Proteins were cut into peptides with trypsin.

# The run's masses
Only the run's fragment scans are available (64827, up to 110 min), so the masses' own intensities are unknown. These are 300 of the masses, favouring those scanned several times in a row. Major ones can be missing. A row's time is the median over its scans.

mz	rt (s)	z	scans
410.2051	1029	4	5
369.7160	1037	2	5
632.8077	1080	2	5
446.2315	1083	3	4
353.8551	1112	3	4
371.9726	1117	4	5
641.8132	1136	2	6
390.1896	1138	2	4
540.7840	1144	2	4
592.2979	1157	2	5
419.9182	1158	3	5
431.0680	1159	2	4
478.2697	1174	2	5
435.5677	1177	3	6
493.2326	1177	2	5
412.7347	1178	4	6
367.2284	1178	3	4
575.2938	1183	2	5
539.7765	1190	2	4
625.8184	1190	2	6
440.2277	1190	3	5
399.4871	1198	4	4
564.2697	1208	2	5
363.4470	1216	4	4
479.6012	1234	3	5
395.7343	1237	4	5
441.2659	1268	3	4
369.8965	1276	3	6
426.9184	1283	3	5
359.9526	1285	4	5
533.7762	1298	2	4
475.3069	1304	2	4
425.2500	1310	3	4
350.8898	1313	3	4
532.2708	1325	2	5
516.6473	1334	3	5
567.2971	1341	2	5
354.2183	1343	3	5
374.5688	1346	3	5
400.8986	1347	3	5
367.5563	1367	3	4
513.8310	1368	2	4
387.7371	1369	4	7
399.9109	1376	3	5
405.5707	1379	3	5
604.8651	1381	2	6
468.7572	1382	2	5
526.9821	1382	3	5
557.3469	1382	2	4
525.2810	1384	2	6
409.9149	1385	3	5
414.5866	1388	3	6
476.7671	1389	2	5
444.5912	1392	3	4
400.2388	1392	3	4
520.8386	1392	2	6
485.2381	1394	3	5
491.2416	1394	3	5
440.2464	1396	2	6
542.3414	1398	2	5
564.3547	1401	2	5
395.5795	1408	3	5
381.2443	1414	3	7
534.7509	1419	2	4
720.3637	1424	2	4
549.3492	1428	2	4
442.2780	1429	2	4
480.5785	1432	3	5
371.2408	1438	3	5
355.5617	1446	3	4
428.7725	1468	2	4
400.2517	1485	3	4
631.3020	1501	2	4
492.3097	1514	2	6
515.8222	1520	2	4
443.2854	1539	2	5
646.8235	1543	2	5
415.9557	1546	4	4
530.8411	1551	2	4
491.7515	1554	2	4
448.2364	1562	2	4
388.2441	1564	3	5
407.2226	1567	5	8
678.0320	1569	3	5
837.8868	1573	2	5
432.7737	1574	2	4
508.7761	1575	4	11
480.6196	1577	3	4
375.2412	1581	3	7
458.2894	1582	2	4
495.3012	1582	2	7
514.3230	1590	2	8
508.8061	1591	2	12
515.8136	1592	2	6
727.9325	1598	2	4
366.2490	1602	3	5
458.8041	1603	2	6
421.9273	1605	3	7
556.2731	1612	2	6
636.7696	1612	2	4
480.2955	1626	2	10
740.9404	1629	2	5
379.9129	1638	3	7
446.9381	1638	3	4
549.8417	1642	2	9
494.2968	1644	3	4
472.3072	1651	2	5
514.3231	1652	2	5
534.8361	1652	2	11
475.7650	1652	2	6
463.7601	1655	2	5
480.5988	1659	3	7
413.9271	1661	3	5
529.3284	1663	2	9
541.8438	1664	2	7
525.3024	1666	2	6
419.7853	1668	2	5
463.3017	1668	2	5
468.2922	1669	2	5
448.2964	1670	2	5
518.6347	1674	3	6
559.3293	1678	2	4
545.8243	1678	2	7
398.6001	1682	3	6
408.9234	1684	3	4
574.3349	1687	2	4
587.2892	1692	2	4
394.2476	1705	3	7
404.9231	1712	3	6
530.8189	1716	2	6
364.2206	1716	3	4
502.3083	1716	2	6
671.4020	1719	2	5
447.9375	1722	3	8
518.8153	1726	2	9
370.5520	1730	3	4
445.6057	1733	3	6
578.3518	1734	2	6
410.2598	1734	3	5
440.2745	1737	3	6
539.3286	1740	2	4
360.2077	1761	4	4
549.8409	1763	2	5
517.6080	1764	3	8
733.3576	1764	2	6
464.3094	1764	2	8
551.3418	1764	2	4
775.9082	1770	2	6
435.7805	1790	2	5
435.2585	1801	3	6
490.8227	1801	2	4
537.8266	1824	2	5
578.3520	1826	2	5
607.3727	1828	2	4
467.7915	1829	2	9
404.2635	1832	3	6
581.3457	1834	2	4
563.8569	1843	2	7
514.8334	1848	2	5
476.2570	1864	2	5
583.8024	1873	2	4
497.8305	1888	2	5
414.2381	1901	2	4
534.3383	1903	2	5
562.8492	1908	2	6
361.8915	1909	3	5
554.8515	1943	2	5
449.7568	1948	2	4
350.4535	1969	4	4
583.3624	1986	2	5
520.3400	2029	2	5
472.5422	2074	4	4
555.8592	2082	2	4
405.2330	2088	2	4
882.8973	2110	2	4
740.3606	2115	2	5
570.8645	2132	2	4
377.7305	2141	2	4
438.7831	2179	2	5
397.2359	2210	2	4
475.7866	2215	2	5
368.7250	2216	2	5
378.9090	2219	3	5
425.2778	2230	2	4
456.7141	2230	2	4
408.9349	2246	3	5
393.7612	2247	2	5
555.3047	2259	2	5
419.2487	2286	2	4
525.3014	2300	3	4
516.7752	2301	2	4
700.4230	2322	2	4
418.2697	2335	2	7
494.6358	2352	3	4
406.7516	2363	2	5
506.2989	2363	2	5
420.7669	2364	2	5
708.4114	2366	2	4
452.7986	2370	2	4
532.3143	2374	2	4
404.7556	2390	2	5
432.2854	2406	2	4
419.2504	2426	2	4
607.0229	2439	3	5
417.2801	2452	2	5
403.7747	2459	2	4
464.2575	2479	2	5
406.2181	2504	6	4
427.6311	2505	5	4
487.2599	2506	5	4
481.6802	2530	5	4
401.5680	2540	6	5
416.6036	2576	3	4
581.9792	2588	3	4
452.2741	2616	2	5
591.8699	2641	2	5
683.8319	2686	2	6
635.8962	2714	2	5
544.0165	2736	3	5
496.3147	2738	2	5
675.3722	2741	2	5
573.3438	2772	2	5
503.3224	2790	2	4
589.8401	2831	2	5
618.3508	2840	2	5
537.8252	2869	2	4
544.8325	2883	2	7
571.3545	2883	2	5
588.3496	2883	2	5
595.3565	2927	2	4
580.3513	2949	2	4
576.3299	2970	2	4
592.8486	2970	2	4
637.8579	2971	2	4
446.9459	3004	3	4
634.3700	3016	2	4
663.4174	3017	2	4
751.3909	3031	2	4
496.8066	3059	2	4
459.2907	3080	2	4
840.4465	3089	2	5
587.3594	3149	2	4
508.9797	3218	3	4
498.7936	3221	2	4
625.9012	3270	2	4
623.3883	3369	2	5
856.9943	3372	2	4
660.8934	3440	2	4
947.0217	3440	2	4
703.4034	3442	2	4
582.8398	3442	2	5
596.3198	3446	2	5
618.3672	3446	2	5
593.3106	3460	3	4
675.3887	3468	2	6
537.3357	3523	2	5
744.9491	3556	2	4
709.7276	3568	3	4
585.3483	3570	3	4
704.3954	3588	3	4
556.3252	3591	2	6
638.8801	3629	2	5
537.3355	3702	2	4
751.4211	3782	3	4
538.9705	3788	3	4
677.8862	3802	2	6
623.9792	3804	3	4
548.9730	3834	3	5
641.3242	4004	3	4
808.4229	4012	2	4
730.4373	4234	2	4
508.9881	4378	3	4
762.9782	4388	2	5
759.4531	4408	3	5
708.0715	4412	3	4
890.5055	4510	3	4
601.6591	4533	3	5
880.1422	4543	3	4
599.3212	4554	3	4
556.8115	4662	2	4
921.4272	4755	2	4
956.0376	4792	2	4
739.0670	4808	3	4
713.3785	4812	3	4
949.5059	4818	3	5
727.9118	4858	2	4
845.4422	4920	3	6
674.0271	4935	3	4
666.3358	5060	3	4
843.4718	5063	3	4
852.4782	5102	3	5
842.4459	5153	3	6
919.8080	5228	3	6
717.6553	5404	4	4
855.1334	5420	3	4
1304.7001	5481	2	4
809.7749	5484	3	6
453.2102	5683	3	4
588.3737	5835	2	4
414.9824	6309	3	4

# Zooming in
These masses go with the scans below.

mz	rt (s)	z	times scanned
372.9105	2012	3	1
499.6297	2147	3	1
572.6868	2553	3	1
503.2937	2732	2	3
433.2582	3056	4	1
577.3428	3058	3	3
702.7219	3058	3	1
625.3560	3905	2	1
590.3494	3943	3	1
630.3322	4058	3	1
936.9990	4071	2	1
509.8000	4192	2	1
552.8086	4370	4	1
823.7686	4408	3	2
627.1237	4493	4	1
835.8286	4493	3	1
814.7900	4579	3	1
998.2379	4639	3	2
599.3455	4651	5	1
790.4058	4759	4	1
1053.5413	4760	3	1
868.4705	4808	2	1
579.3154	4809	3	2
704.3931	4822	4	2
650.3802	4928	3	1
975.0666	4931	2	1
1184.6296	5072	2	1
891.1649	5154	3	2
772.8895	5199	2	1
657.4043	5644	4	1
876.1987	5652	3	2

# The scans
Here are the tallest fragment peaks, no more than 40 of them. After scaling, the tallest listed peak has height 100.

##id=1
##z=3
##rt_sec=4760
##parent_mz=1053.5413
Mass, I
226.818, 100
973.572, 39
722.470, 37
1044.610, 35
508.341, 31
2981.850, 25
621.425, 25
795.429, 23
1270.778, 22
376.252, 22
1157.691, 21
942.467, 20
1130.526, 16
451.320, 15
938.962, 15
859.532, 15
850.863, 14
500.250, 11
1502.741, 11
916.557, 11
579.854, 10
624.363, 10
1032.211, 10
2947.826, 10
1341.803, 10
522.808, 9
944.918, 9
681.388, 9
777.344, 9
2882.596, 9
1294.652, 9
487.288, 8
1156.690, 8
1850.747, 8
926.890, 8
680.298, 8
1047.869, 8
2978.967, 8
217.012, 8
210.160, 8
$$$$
Rank 1: [TMTpro]-ATFGNM[Oxidation]GMNDEETVALIAGGHTLGK[TMTpro], almost certain
Assigned peaks: 376.252 is b1, 451.320 is y1, 487.288 is y7++, 508.341 is y2, 522.808 is y8++, 621.425 is y3, 624.363 is b3, 681.388 is b4, 722.470 is y4, 795.429 is b5, 859.532 is y5, 916.557 is y6, 942.467 is b6, 973.572 is y7, 1032.211 is p-CH4SO+++, 1044.610 is y8, 1047.869 is p-NH3+++, 1130.526 is b8, 1157.691 is y9, 1270.778 is y10, 1341.803 is y11

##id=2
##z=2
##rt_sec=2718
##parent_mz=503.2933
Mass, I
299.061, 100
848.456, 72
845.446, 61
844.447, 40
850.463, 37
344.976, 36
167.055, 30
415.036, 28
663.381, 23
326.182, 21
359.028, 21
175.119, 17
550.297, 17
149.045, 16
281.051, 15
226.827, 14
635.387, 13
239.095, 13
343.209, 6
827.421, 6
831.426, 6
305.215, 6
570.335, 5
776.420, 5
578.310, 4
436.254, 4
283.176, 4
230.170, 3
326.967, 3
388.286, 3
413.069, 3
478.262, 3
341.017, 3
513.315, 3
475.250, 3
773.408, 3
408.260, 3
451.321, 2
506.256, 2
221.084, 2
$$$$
Rank 1: [TMTpro]-MGGLPAR, almost certain
Assigned peaks: 175.119 is y1, 305.215 is tag ion, 326.182 is y3-NH3, 343.209 is y3, 408.260 is a1, 436.254 is b1, 513.315 is y5, 550.297 is b3, 570.335 is y6, 635.387 is a4, 663.381 is b4

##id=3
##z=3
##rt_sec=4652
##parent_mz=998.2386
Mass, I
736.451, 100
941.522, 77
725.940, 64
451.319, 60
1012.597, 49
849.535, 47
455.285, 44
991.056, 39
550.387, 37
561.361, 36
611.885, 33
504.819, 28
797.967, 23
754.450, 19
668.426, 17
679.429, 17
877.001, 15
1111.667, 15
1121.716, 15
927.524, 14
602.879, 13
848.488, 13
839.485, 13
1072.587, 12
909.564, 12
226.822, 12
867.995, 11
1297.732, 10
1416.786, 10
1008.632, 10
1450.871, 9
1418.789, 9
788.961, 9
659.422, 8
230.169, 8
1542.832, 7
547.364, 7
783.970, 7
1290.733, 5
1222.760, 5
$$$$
Rank 1: [TMTpro]-K[TMTpro]GDVITLDGSTGEVYLGEVK[TMTpro], almost certain
Assigned peaks: 451.319 is y1, 455.285 is b3++, 504.819 is b4++, 550.387 is y2, 561.361 is b5++, 602.879 is b6-H2O++, 611.885 is b6++, 659.422 is b7-H2O++, 668.426 is b7++, 679.429 is y3, 725.940 is b8++, 736.451 is y4, 754.450 is b9++, 788.961 is b10-H2O++, 797.967 is b10++, 839.485 is b11-H2O++, 848.488 is b11++, 849.535 is y5, 867.995 is b12-H2O++, 877.001 is b12++, 909.564 is b3, 941.522 is b13++, 991.056 is b14++, 1008.632 is b4, 1012.597 is y6, 1072.587 is b15++, 1111.667 is y7, 1121.716 is b5, 1222.760 is b6, 1297.732 is y9, 1450.871 is b8, 1542.832 is y12

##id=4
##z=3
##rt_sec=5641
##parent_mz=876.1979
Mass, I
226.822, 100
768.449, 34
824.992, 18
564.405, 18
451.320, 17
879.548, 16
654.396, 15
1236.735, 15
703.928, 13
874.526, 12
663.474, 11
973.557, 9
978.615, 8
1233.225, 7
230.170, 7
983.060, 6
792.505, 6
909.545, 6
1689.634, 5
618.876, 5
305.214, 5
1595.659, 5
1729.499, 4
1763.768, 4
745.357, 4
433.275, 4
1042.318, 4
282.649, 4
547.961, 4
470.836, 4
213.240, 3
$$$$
Rank 1: [TMTpro]-QIEK[TMTpro]EAVEIVSEVLK[TMTpro], almost certain
Assigned peaks: 305.214 is tag ion, 433.275 is b1, 451.320 is y1, 564.405 is y2, 618.876 is b5++, 654.396 is b6++, 663.474 is y3, 703.928 is b7++, 768.449 is b8++, 824.992 is b9++, 874.526 is b10++, 879.548 is y5, 973.557 is b12-H2O++, 978.615 is y6, 1236.735 is b5

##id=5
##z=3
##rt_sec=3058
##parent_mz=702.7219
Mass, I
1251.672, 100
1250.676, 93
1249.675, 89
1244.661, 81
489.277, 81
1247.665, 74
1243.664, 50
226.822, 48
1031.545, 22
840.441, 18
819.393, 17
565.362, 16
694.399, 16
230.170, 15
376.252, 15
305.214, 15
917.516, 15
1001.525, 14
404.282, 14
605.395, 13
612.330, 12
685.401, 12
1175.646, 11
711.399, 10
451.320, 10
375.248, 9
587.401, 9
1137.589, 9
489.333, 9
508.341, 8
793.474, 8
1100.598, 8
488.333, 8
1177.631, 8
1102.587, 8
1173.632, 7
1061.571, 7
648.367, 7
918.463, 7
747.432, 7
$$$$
Rank 1: [TMTpro]-AGQSVQFDVHQGPK[TMTpro], highly likely
Assigned peaks: 305.214 is tag ion, 376.252 is b1, 451.320 is y1, 605.395 is y3, 648.367 is b4, 747.432 is b5, 1137.589 is b8

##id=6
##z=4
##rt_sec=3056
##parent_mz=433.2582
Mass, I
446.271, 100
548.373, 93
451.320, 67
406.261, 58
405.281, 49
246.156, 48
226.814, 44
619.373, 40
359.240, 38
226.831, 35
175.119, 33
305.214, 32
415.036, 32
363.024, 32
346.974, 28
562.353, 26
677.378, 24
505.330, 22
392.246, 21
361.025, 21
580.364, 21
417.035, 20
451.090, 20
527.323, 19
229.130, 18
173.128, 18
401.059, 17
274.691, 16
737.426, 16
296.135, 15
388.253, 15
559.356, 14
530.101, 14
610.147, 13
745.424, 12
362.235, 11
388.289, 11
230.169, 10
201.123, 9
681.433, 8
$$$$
Rank 1: [TMTpro]-TVGDPLTGHPK[TMTpro], almost certain
Assigned peaks: 274.691 is y2++, 296.135 is int(TGH), 305.214 is tag ion, 406.261 is b1, 451.320 is y1, 505.330 is b2, 527.323 is y7++, 548.373 is y2, 562.353 is b3, 677.378 is b4

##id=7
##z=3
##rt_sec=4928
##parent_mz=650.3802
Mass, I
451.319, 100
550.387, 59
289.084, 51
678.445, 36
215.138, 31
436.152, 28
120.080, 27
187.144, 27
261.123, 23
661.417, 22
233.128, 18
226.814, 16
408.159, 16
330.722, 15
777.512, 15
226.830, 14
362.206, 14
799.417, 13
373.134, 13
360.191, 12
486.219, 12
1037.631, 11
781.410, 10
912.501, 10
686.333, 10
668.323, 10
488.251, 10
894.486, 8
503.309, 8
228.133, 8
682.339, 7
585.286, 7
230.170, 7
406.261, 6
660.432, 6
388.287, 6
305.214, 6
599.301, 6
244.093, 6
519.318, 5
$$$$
Rank 1: TIVDQELLPYVQVK[TMTpro], almost certain
Assigned peaks: 187.144 is a2, 215.138 is b2, 228.133 is int(VQ), 233.128 is int(PY-CO), 244.093 is int(DQ), 261.123 is int(PY), 305.214 is tag ion, 360.191 is int(PYV), 373.134 is int(DQE), 451.319 is y1, 486.219 is int(DQEL), 488.251 is int(PYVQ), 519.318 is y6++, 550.387 is y2, 660.432 is y3-H2O, 661.417 is y3-NH3, 668.323 is b6-H2O, 678.445 is y3, 686.333 is b6, 777.512 is y4, 781.410 is b7-H2O, 799.417 is b7, 894.486 is b8-H2O, 912.501 is b8, 1037.631 is y6

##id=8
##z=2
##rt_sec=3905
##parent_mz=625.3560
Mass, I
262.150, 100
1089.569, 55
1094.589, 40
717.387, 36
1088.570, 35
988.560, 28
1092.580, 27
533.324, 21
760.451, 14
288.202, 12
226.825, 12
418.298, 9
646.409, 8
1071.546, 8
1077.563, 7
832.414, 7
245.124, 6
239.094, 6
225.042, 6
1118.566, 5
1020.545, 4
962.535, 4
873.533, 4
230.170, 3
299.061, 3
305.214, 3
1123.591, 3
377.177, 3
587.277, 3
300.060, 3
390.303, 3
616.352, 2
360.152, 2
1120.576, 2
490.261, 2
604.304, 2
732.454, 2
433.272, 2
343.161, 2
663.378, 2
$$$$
Rank 1: [TMTpro]-LDLNLDSR, almost certain
Assigned peaks: 245.124 is y2-NH3, 262.150 is y2, 305.214 is tag ion, 343.161 is int(DLN), 360.152 is y3-NH3, 377.177 is y3, 390.303 is a1, 418.298 is b1, 490.261 is y4, 533.324 is b2, 587.277 is y5-NH3, 604.304 is y5, 616.352 is p-H2O++, 646.409 is b3, 717.387 is y6, 732.454 is a4, 760.451 is b4, 832.414 is y7, 873.533 is b5, 988.560 is b6

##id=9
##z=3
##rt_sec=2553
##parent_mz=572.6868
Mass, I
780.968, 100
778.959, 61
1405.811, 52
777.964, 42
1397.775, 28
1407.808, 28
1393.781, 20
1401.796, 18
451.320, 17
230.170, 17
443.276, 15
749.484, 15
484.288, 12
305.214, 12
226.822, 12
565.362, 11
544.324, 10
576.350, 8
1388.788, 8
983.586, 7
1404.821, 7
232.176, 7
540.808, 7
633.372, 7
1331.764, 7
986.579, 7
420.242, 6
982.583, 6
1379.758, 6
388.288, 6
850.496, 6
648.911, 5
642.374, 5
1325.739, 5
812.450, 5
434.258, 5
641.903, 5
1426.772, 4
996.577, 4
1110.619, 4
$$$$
Rank 1: [TMTpro]-EK[TMTpro]GLDNK[TMTpro], highly likely
Assigned peaks: 305.214 is tag ion, 434.258 is b1, 451.320 is y1, 565.362 is y2, 576.350 is b5++, 633.372 is b6++, 641.903 is y6++, 850.496 is y5

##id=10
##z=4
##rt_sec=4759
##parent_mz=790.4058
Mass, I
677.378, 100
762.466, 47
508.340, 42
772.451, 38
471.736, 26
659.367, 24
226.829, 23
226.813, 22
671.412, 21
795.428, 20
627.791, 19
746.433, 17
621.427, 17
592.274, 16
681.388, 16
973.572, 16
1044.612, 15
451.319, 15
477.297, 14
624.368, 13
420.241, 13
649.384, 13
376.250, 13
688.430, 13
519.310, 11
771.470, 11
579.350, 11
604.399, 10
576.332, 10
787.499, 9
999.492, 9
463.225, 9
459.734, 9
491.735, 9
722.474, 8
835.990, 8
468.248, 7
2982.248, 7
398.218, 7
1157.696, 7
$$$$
Same neutral mass as scan 1, at another charge and at about the same time. Shared peaks include that scan's b5, y1, y2, y3, y4, y7, y8 and y9.
Rank 1: [TMTpro]-ATFGNM[Oxidation]GMNDEETVALIAGGHTLGK[TMTpro], almost certain
Assigned peaks: 376.250 is b1, 451.319 is y1, 477.297 is b2, 508.340 is y2, 579.350 is y9++, 604.399 is y3-NH3, 621.427 is y3, 624.368 is b3, 671.412 is y11++, 681.388 is b4, 722.474 is y4, 762.466 is y13-H2O++, 771.470 is y13++, 795.428 is b5, 835.990 is y14++, 973.572 is y7, 999.492 is b7, 1044.612 is y8, 1157.696 is y9

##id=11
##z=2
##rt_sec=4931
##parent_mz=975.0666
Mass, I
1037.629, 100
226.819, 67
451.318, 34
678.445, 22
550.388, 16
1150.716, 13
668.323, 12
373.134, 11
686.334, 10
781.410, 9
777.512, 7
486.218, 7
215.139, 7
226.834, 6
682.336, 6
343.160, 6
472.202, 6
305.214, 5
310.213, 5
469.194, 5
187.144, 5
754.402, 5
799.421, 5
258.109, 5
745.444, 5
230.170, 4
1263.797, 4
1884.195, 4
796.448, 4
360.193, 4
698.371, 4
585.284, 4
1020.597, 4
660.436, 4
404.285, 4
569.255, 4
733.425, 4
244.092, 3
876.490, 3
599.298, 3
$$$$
The same neutral mass as scan 7, in a different charge state and at about the same time. Shared peaks include that scan's b2, b6, b7, y1, y2, y3, y4 and y6.
Rank 1: TIVDQELLPYVQVK[TMTpro], almost certain
Assigned peaks: 187.144 is a2, 215.139 is b2, 244.092 is int(DQ), 258.109 is int(QE), 305.214 is tag ion, 343.160 is int(VDQ), 360.193 is int(PYV), 373.134 is int(DQE), 451.318 is y1, 472.202 is int(VDQE), 486.218 is int(DQEL), 550.388 is y2, 660.436 is y3-H2O, 668.323 is b6-H2O, 678.445 is y3, 686.334 is b6, 777.512 is y4, 781.410 is b7-H2O, 799.421 is b7, 1020.597 is y6-NH3, 1037.629 is y6, 1150.716 is y7, 1263.797 is y8

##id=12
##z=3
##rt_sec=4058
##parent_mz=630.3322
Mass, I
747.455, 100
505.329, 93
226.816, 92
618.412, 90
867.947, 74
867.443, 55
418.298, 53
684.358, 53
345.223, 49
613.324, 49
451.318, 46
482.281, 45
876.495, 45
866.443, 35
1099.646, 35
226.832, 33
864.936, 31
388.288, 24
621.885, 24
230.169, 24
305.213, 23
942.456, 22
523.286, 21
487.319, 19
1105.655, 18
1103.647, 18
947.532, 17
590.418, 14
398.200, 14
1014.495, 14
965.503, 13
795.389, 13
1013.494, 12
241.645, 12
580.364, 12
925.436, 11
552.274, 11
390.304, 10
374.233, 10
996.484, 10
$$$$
Rank 1: [TMTpro]-LSLEEANQAM[Oxidation]HGLR, almost certain
Assigned peaks: 241.645 is y4++, 305.213 is tag ion, 345.223 is y3, 390.304 is a1, 418.298 is b1, 482.281 is y4, 487.319 is b2-H2O, 505.329 is b2, 590.418 is a3, 618.412 is b3, 747.455 is b4, 876.495 is b5, 925.436 is y8-NH3, 942.456 is y8, 947.532 is b6, 1013.494 is y9, 1014.495 is y9 M+1

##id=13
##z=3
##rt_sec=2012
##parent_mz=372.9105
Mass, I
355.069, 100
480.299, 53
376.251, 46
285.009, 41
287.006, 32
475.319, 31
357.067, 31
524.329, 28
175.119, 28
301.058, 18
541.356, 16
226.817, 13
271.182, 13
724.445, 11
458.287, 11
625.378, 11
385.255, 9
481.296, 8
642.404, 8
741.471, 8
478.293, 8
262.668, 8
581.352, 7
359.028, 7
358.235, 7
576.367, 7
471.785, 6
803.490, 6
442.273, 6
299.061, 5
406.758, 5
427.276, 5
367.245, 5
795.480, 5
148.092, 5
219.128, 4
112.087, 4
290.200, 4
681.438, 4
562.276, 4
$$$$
Rank 1: [TMTpro]-IGTRIPR, about even
Assigned peaks: 112.087 is R-NH3 immonium, 175.119 is y1, 262.668 is y4-NH3++, 271.182 is y4++, 367.245 is y3-H2O, 385.255 is y3, 475.319 is b2, 524.329 is y4-NH3, 541.356 is y4, 576.367 is b3, 625.378 is y5-NH3, 642.404 is y5

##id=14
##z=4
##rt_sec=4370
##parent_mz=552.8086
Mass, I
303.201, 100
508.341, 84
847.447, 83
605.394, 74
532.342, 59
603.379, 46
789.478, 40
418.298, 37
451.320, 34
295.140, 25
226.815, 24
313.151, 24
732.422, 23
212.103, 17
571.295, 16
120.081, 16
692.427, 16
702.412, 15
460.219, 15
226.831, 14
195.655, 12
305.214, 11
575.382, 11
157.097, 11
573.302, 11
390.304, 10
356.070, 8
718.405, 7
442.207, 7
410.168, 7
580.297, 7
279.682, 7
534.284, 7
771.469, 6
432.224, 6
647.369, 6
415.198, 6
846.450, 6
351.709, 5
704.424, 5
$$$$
Rank 1: [TMTpro]-INAEDPNTFLPSPGK[TMTpro], almost certain
Assigned peaks: 120.081 is F immonium, 212.103 is int(PN), 295.140 is int(PNT-H2O), 303.201 is y3++, 305.214 is tag ion, 313.151 is int(PNT), 390.304 is a1, 418.298 is b1, 451.320 is y1, 460.219 is int(PNTF), 508.341 is y2, 532.342 is b2, 573.302 is int(PNTFL), 575.382 is a3, 603.379 is b3, 605.394 is y3, 692.427 is y4, 704.424 is a4, 732.422 is b4, 771.469 is y5-H2O, 789.478 is y5, 847.447 is b5

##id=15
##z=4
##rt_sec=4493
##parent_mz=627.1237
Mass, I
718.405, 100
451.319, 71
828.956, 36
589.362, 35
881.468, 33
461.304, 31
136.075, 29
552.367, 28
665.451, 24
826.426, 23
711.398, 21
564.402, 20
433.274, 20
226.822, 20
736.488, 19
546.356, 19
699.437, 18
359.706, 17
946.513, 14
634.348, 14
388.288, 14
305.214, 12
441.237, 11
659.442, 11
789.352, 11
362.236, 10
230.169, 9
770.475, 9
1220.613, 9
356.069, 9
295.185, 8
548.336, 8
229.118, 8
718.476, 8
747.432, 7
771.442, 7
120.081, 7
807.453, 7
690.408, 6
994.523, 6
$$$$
Rank 1: [TMTpro]-GVQEIDYK[TMTpro]DIATLK[TMTpro], almost certain
Assigned peaks: 136.075 is Y immonium, 229.118 is int(ID), 305.214 is tag ion, 362.236 is b1, 451.319 is y1, 461.304 is b2, 548.336 is int(K[TMTpro]D), 564.402 is y2, 589.362 is b3, 665.451 is y3, 690.408 is a4, 711.398 is int(DYK[TMTpro]), 718.405 is b4, 718.476 is y4-H2O, 736.488 is y4, 771.442 is b8++, 826.426 is int(DYK[TMTpro]D), 828.956 is b9++, 946.513 is b6

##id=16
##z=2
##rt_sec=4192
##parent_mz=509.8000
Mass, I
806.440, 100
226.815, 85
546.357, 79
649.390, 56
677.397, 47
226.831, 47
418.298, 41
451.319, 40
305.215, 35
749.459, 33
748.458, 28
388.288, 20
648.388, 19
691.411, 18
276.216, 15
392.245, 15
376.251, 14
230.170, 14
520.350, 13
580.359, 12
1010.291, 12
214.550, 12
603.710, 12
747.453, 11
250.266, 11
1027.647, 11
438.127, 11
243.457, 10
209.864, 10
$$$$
Rank 1: unidentified

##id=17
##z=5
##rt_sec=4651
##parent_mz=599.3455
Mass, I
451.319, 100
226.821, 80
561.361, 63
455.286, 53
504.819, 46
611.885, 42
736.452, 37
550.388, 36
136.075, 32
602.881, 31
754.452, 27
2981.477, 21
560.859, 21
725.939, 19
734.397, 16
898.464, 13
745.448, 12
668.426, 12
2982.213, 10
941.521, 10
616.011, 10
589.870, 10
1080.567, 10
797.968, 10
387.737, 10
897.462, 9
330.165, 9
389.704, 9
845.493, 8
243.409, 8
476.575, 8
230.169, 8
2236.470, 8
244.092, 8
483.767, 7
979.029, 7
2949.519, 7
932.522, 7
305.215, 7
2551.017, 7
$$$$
The same neutral mass as scan 3, at another charge and at about the same time. Shared peaks include scan 3's b7++, b8++, b9++, b10++, b13++, y1, y2 and y4.
Rank 1: [TMTpro]-K[TMTpro]GDVITLDGSTGEVYLGEVK[TMTpro], almost certain
Assigned peaks: 136.075 is Y immonium, 305.215 is tag ion, 330.165 is int(TLD), 451.319 is y1, 455.286 is b3++, 504.819 is b4++, 550.388 is y2, 561.361 is b5++, 602.881 is b6-H2O++, 611.885 is b6++, 668.426 is b7++, 725.939 is b8++, 734.397 is y11-H2O++, 736.452 is y4, 745.448 is b9-H2O++, 754.452 is b9++, 797.968 is b10++, 932.522 is b13-H2O++, 941.521 is b13++

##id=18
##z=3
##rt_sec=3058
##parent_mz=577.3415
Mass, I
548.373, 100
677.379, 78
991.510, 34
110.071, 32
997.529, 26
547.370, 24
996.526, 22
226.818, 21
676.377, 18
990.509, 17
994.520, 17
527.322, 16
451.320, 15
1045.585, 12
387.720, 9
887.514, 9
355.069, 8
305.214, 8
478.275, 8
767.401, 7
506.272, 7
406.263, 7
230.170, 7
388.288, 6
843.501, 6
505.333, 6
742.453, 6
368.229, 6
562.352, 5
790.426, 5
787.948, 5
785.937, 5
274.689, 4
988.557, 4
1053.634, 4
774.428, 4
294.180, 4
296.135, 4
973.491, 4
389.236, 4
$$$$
The same neutral mass as scan 6, at another charge and at about the same time. Recurring here: scan 6's b1, b2, b3, b4, y1, y2, y2++ and y7++.
Rank 1: [TMTpro]-TVGDPLTGHPK[TMTpro], almost certain
Assigned peaks: 110.071 is H immonium, 274.689 is y2++, 296.135 is int(TGH), 305.214 is tag ion, 406.263 is b1, 451.320 is y1, 505.333 is b2, 506.272 is int(PLTGH), 527.322 is y7++, 548.373 is y2, 562.352 is b3, 677.379 is b4, 742.453 is y4, 774.428 is b5, 843.501 is y5, 887.514 is b6, 988.557 is b7, 1045.585 is b8, 1053.634 is y7

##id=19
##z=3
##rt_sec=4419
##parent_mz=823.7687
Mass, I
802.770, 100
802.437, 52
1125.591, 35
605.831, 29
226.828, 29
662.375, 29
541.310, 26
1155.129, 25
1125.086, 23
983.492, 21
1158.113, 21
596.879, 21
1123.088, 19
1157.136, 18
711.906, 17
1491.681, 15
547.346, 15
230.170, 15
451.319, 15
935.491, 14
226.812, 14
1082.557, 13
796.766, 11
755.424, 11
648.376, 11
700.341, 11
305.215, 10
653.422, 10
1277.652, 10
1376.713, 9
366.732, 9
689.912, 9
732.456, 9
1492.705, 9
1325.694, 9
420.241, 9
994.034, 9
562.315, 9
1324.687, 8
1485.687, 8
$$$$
Rank 1: [TMTpro]-DK[TMTpro]NDEIVSM[Oxidation]LGASYFR, highly likely
Assigned peaks: 305.215 is tag ion, 420.241 is b1, 541.310 is b4++, 605.831 is b5++, 662.375 is b6++, 700.341 is y6, 711.906 is b7++, 755.424 is b8++, 802.437 is p-CH4SO+++, 802.770 is p-CH4SO+++ M+1, 983.492 is y9-CH4SO, 1082.557 is y10-CH4SO, 1324.687 is y12-CH4SO, 1325.694 is y12-CH4SO M+1
Likely also present: [TMTpro]-AADK[TMTpro]VVIGGDQLVSFEGR [z=3] - 562.315 is b3, 935.491 is y8, 1277.652 is y12, 1376.713 is y13

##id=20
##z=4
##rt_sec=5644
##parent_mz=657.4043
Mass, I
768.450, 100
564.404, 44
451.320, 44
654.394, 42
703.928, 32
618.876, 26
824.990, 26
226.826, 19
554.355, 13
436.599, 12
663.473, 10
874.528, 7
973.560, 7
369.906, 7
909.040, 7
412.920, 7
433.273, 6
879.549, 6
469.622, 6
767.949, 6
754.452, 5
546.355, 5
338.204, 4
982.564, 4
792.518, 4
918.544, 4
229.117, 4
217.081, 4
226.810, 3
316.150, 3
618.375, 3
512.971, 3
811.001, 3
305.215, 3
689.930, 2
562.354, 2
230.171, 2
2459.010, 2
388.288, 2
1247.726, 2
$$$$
The same neutral mass as scan 4, in a different charge state and at about the same time. Shared peaks include that scan's b7++, b8++, b9++, b10++, y1, y2, y3 and y5.
Rank 1: [TMTpro]-QIEK[TMTpro]EAVEIVSEVLK[TMTpro], almost certain
Assigned peaks: 217.081 is int(SE), 229.117 is int(VE), 305.215 is tag ion, 316.150 is int(VSE), 433.273 is b1, 451.320 is y1, 546.355 is b2, 554.355 is b4++, 562.354 is int(EK[TMTpro]), 564.404 is y2, 618.876 is b5++, 654.394 is b6++, 663.473 is y3, 703.928 is b7++, 768.450 is b8++, 792.518 is y4, 824.990 is b9++, 874.528 is b10++, 879.549 is y5, 909.040 is b11-H2O++, 973.560 is b12-H2O++, 982.564 is b12++

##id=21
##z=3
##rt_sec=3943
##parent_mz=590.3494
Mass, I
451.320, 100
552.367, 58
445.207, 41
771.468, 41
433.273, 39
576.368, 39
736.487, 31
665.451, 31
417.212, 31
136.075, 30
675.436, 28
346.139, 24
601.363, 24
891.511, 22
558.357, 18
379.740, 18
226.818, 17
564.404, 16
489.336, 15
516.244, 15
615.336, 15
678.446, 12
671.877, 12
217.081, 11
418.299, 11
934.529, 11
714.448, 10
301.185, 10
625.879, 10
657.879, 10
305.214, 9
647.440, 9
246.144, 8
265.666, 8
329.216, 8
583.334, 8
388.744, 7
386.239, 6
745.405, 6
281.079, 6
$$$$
Rank 1: [TMTpro]-LASVTDAENIK[TMTpro], almost certain
Assigned peaks: 305.214 is tag ion, 418.299 is b1, 451.320 is y1, 489.336 is b2, 558.357 is b3-H2O, 564.404 is y2, 576.368 is b3, 647.440 is a4, 675.436 is b4, 678.446 is y3, 891.511 is b6
Likely also present: [TMTpro]-QPALGYLN [z=2] - 246.144 is y2, 601.363 is b3, 714.448 is b4, 771.468 is b5, 934.529 is b6

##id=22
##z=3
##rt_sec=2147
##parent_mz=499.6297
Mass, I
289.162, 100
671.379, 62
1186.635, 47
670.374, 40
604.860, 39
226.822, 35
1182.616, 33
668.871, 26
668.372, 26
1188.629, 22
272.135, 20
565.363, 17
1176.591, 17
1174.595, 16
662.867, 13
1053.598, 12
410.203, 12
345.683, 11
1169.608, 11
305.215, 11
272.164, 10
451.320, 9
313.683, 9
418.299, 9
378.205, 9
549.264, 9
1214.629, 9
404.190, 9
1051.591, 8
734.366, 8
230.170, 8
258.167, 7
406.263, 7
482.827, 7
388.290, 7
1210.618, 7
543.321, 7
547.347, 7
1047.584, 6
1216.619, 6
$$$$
Rank 1: [TMTpro]-LNK[TMTpro]EDNR, less likely
Assigned peaks: 272.135 is y2-NH3, 289.162 is y2, 305.215 is tag ion, 404.190 is y3, 418.299 is b1, 482.827 is b3++, 547.347 is b4++, 604.860 is b5++

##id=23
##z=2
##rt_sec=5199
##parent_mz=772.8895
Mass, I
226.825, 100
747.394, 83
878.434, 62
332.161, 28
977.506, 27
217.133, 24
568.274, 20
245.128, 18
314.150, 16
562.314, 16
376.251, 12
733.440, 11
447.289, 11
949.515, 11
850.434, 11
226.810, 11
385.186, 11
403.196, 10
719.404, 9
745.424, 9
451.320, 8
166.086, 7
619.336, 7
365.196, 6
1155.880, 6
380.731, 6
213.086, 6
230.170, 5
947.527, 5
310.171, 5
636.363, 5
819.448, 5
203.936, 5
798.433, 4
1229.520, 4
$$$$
Rank 1: [TMTpro]-AADGQMVPFSAF, almost certain
Assigned peaks: 166.086 is y1, 217.133 is int(PF-CO), 245.128 is int(PF), 314.150 is int(PFS-H2O), 332.161 is int(PFS), 376.251 is b1, 403.196 is int(PFSA), 447.289 is b2, 562.314 is b3, 568.274 is y5, 619.336 is b4, 719.404 is a5, 747.394 is b5, 850.434 is a6, 878.434 is b6, 977.506 is b7

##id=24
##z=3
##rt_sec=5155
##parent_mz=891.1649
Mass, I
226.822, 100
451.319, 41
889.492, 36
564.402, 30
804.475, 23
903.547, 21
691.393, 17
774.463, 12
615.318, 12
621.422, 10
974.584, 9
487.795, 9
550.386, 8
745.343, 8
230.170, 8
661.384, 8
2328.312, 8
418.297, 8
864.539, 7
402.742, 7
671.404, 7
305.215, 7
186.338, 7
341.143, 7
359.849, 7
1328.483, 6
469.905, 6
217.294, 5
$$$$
Rank 1: [TMTpro]-DASLLVAAQDDYLQNSVLK[TMTpro], highly likely
Assigned peaks: 305.215 is tag ion, 451.319 is y1, 487.795 is y6-H2O++, 564.402 is y2, 691.393 is b4, 804.475 is b5, 864.539 is y5, 903.547 is b6, 974.584 is b7

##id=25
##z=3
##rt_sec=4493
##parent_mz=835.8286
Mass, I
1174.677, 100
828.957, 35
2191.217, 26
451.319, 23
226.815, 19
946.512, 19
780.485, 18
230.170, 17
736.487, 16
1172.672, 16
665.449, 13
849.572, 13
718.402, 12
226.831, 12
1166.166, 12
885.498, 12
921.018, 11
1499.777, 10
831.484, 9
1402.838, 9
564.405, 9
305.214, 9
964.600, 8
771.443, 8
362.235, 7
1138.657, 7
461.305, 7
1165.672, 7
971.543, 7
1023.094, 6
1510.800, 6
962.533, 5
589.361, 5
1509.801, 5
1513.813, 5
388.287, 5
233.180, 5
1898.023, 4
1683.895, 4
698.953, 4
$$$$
Same neutral mass as scan 15, in a different charge state and at about the same time. Recurring here: scan 15's b4, b6, b8++, b9++, y1, y2, y3 and y4.
Rank 1: [TMTpro]-GVQEIDYK[TMTpro]DIATLK[TMTpro], almost certain
Assigned peaks: 305.214 is tag ion, 362.235 is b1, 451.319 is y1, 461.305 is b2, 564.405 is y2, 589.361 is b3, 665.449 is y3, 698.953 is y7++, 718.402 is b4, 736.487 is y4, 771.443 is b8++, 780.485 is y8++, 828.957 is b9++, 831.484 is b5, 849.572 is y5, 885.498 is b10++, 921.018 is b11++, 946.512 is b6, 962.533 is b12-H2O++, 964.600 is y6, 971.543 is b12++, 1023.094 is y12++

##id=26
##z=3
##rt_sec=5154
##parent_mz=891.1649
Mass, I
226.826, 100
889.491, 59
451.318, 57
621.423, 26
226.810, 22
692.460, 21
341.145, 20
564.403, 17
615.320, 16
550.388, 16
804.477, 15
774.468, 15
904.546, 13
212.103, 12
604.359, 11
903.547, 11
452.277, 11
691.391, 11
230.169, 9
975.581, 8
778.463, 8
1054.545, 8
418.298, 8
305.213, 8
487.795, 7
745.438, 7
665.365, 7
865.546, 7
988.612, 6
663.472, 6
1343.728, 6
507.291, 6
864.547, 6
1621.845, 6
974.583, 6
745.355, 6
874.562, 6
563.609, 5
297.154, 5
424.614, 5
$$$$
Same precursor as scan 24 and at about the same time. Recurring here: that scan's b4, b5, b6, b7, y1, y2 and y5.
Rank 1: [TMTpro]-DASLLVAAQDDYLQNSVLK[TMTpro], highly likely
Assigned peaks: 305.213 is tag ion, 451.318 is y1, 564.403 is y2, 663.472 is y3, 691.391 is b4, 804.477 is b5, 864.547 is y5, 865.546 is y5 M+1, 903.547 is b6, 904.546 is b6 M+1, 974.583 is b7, 975.581 is y6-NH3

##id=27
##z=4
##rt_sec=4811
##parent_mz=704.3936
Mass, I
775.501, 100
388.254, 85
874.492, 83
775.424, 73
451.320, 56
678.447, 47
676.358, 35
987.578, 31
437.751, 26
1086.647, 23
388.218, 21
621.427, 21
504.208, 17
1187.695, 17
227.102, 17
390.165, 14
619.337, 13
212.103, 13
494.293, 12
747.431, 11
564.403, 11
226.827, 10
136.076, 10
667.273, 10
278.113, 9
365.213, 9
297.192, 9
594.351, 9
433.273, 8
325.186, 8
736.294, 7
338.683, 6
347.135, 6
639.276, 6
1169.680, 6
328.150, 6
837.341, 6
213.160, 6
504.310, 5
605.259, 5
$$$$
Rank 1: [TMTpro]-QADGVVIVTPEYNYSVPGGLK[TMTpro], almost certain
Assigned peaks: 136.076 is Y immonium, 212.103 is int(PGG), 213.160 is int(VI), 227.102 is int(PE), 278.113 is int(YN), 325.186 is int(PGGL), 328.150 is int(TPE), 388.254 is y5++, 390.165 is int(PEY), 433.273 is b1, 451.320 is y1, 504.208 is int(PEYN), 504.310 is b2, 564.403 is y2, 619.337 is b3, 621.427 is y3, 667.273 is int(PEYNY), 676.358 is b4, 678.447 is y4, 747.431 is a5, 775.424 is b5, 775.501 is y5, 874.492 is b6, 987.578 is b7, 1086.647 is b8, 1169.680 is b9-H2O, 1187.695 is b9

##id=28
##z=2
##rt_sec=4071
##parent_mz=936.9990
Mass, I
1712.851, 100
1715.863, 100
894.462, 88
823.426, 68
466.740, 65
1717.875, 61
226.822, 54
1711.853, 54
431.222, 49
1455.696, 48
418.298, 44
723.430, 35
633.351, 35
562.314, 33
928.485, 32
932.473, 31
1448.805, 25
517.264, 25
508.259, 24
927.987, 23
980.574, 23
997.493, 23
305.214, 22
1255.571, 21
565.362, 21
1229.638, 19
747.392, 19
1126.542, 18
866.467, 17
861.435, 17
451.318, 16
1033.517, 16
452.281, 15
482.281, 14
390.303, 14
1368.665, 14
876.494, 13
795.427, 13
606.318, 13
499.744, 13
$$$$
Relative to scan 12, this peptide measures about 15.99 Da lighter. Shared peaks include scan 12's b1, b5 and y4. Moved by the same mass: scan 12's y9 to 997.493.
Rank 1: [TMTpro]-LSLEEANQAMHGLR, highly likely
Assigned peaks: 305.214 is tag ion, 390.303 is a1, 418.298 is b1, 482.281 is y4, 876.494 is b5, 927.987 is p-H2O++, 928.485 is p-NH3++, 997.493 is y9, 1126.542 is y10, 1255.571 is y11, 1368.665 is y12, 1455.696 is y13

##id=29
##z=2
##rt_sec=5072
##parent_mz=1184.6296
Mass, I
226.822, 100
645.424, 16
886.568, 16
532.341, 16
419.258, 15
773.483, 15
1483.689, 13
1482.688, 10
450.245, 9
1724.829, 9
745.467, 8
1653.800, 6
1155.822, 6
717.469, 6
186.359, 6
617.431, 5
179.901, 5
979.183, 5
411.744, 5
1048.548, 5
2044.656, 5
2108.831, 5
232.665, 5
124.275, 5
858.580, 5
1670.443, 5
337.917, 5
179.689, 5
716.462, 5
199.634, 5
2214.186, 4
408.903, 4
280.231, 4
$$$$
Rank 1: [TMTpro]-NIIAGLPGAEEGYTLDQFR, highly likely
Assigned peaks: 419.258 is b1, 450.245 is y3, 532.341 is b2, 617.431 is a3, 645.424 is b3, 716.462 is b4, 773.483 is b5, 886.568 is b6, 1482.688 is y13, 1483.689 is y13 M+1

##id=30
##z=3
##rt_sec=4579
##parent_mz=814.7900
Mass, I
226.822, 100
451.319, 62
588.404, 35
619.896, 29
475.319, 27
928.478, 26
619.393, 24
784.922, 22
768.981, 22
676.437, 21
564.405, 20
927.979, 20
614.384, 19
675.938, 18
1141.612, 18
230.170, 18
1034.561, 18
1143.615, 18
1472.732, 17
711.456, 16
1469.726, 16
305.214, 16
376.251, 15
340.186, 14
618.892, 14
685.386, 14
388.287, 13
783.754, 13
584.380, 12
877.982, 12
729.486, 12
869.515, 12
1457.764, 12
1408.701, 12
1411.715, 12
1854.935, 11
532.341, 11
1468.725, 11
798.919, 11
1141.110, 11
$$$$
Rank 1: no peptide assigned

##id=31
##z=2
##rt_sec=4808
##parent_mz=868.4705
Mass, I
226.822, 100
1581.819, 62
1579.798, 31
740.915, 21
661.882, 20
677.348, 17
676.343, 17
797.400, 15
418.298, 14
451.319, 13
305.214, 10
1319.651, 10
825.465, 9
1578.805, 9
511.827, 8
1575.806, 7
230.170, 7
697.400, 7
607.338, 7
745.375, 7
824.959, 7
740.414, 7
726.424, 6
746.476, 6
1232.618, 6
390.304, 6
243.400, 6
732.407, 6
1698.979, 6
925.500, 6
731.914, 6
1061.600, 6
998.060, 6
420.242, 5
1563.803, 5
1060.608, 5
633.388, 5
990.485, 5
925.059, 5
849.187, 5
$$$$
Rank 1: [TMTpro]-LSQLQADMEQLR, highly likely
Assigned peaks: 305.214 is tag ion, 390.304 is a1, 418.298 is b1, 633.388 is b3, 676.343 is y5, 746.476 is b4, 990.485 is y8, 1060.608 is b7

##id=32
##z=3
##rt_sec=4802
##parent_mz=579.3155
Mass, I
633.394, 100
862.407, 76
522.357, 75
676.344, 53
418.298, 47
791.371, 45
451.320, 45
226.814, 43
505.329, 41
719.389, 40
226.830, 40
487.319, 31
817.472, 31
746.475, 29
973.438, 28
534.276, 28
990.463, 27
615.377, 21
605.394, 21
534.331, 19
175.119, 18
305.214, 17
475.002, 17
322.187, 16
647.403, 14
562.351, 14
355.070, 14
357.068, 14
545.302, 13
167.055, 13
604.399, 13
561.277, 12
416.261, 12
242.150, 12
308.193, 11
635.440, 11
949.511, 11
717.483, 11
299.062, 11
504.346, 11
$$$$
The same neutral mass as scan 31, in a different charge state and at about the same time. The peaks in common include scan 31's b1, b3, b4, y5 and y8.
Rank 1: [TMTpro]-LSQLQADMEQLR, almost certain
Assigned peaks: 175.119 is y1, 242.150 is int(QL), 305.214 is tag ion, 416.261 is y3, 418.298 is b1, 487.319 is b2-H2O, 505.329 is b2, 545.302 is y4, 605.394 is a3, 615.377 is b3-H2O, 633.394 is b3, 676.344 is y5, 746.475 is b4, 791.371 is y6, 862.407 is y7, 973.438 is y8-NH3, 990.463 is y8

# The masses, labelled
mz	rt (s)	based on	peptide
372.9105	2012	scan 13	[TMTpro]-IGTRIPR (uncertain)
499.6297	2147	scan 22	[TMTpro]-LNK[TMTpro]EDNR (only a guess)
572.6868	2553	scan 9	[TMTpro]-EK[TMTpro]GLDNK[TMTpro]
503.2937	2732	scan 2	[TMTpro]-MGGLPAR
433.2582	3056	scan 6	[TMTpro]-TVGDPLTGHPK[TMTpro]
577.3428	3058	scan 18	[TMTpro]-TVGDPLTGHPK[TMTpro]
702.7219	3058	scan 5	[TMTpro]-AGQSVQFDVHQGPK[TMTpro]
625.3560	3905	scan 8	[TMTpro]-LDLNLDSR
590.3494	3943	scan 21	[TMTpro]-LASVTDAENIK[TMTpro]
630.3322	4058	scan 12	[TMTpro]-LSLEEANQAM[Oxidation]HGLR
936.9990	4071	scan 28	[TMTpro]-LSLEEANQAMHGLR
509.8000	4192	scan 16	unknown
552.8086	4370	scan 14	[TMTpro]-INAEDPNTFLPSPGK[TMTpro]
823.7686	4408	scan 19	[TMTpro]-DK[TMTpro]NDEIVSM[Oxidation]LGASYFR
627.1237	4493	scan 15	[TMTpro]-GVQEIDYK[TMTpro]DIATLK[TMTpro]
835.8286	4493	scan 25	[TMTpro]-GVQEIDYK[TMTpro]DIATLK[TMTpro]
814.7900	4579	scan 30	unknown
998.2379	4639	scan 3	[TMTpro]-K[TMTpro]GDVITLDGSTGEVYLGEVK[TMTpro]
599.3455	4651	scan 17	[TMTpro]-K[TMTpro]GDVITLDGSTGEVYLGEVK[TMTpro]
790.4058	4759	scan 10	[TMTpro]-ATFGNM[Oxidation]GMNDEETVALIAGGHTLGK[TMTpro]
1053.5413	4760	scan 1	[TMTpro]-ATFGNM[Oxidation]GMNDEETVALIAGGHTLGK[TMTpro]
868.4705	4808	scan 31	[TMTpro]-LSQLQADMEQLR
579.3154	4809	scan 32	[TMTpro]-LSQLQADMEQLR
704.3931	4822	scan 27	[TMTpro]-QADGVVIVTPEYNYSVPGGLK[TMTpro]
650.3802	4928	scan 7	TIVDQELLPYVQVK[TMTpro]
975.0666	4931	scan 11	TIVDQELLPYVQVK[TMTpro]
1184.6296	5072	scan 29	[TMTpro]-NIIAGLPGAEEGYTLDQFR
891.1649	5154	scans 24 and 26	[TMTpro]-DASLLVAAQDDYLQNSVLK[TMTpro]
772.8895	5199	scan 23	[TMTpro]-AADGQMVPFSAF
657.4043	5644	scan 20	[TMTpro]-QIEK[TMTpro]EAVEIVSEVLK[TMTpro]
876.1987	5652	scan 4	[TMTpro]-QIEK[TMTpro]EAVEIVSEVLK[TMTpro]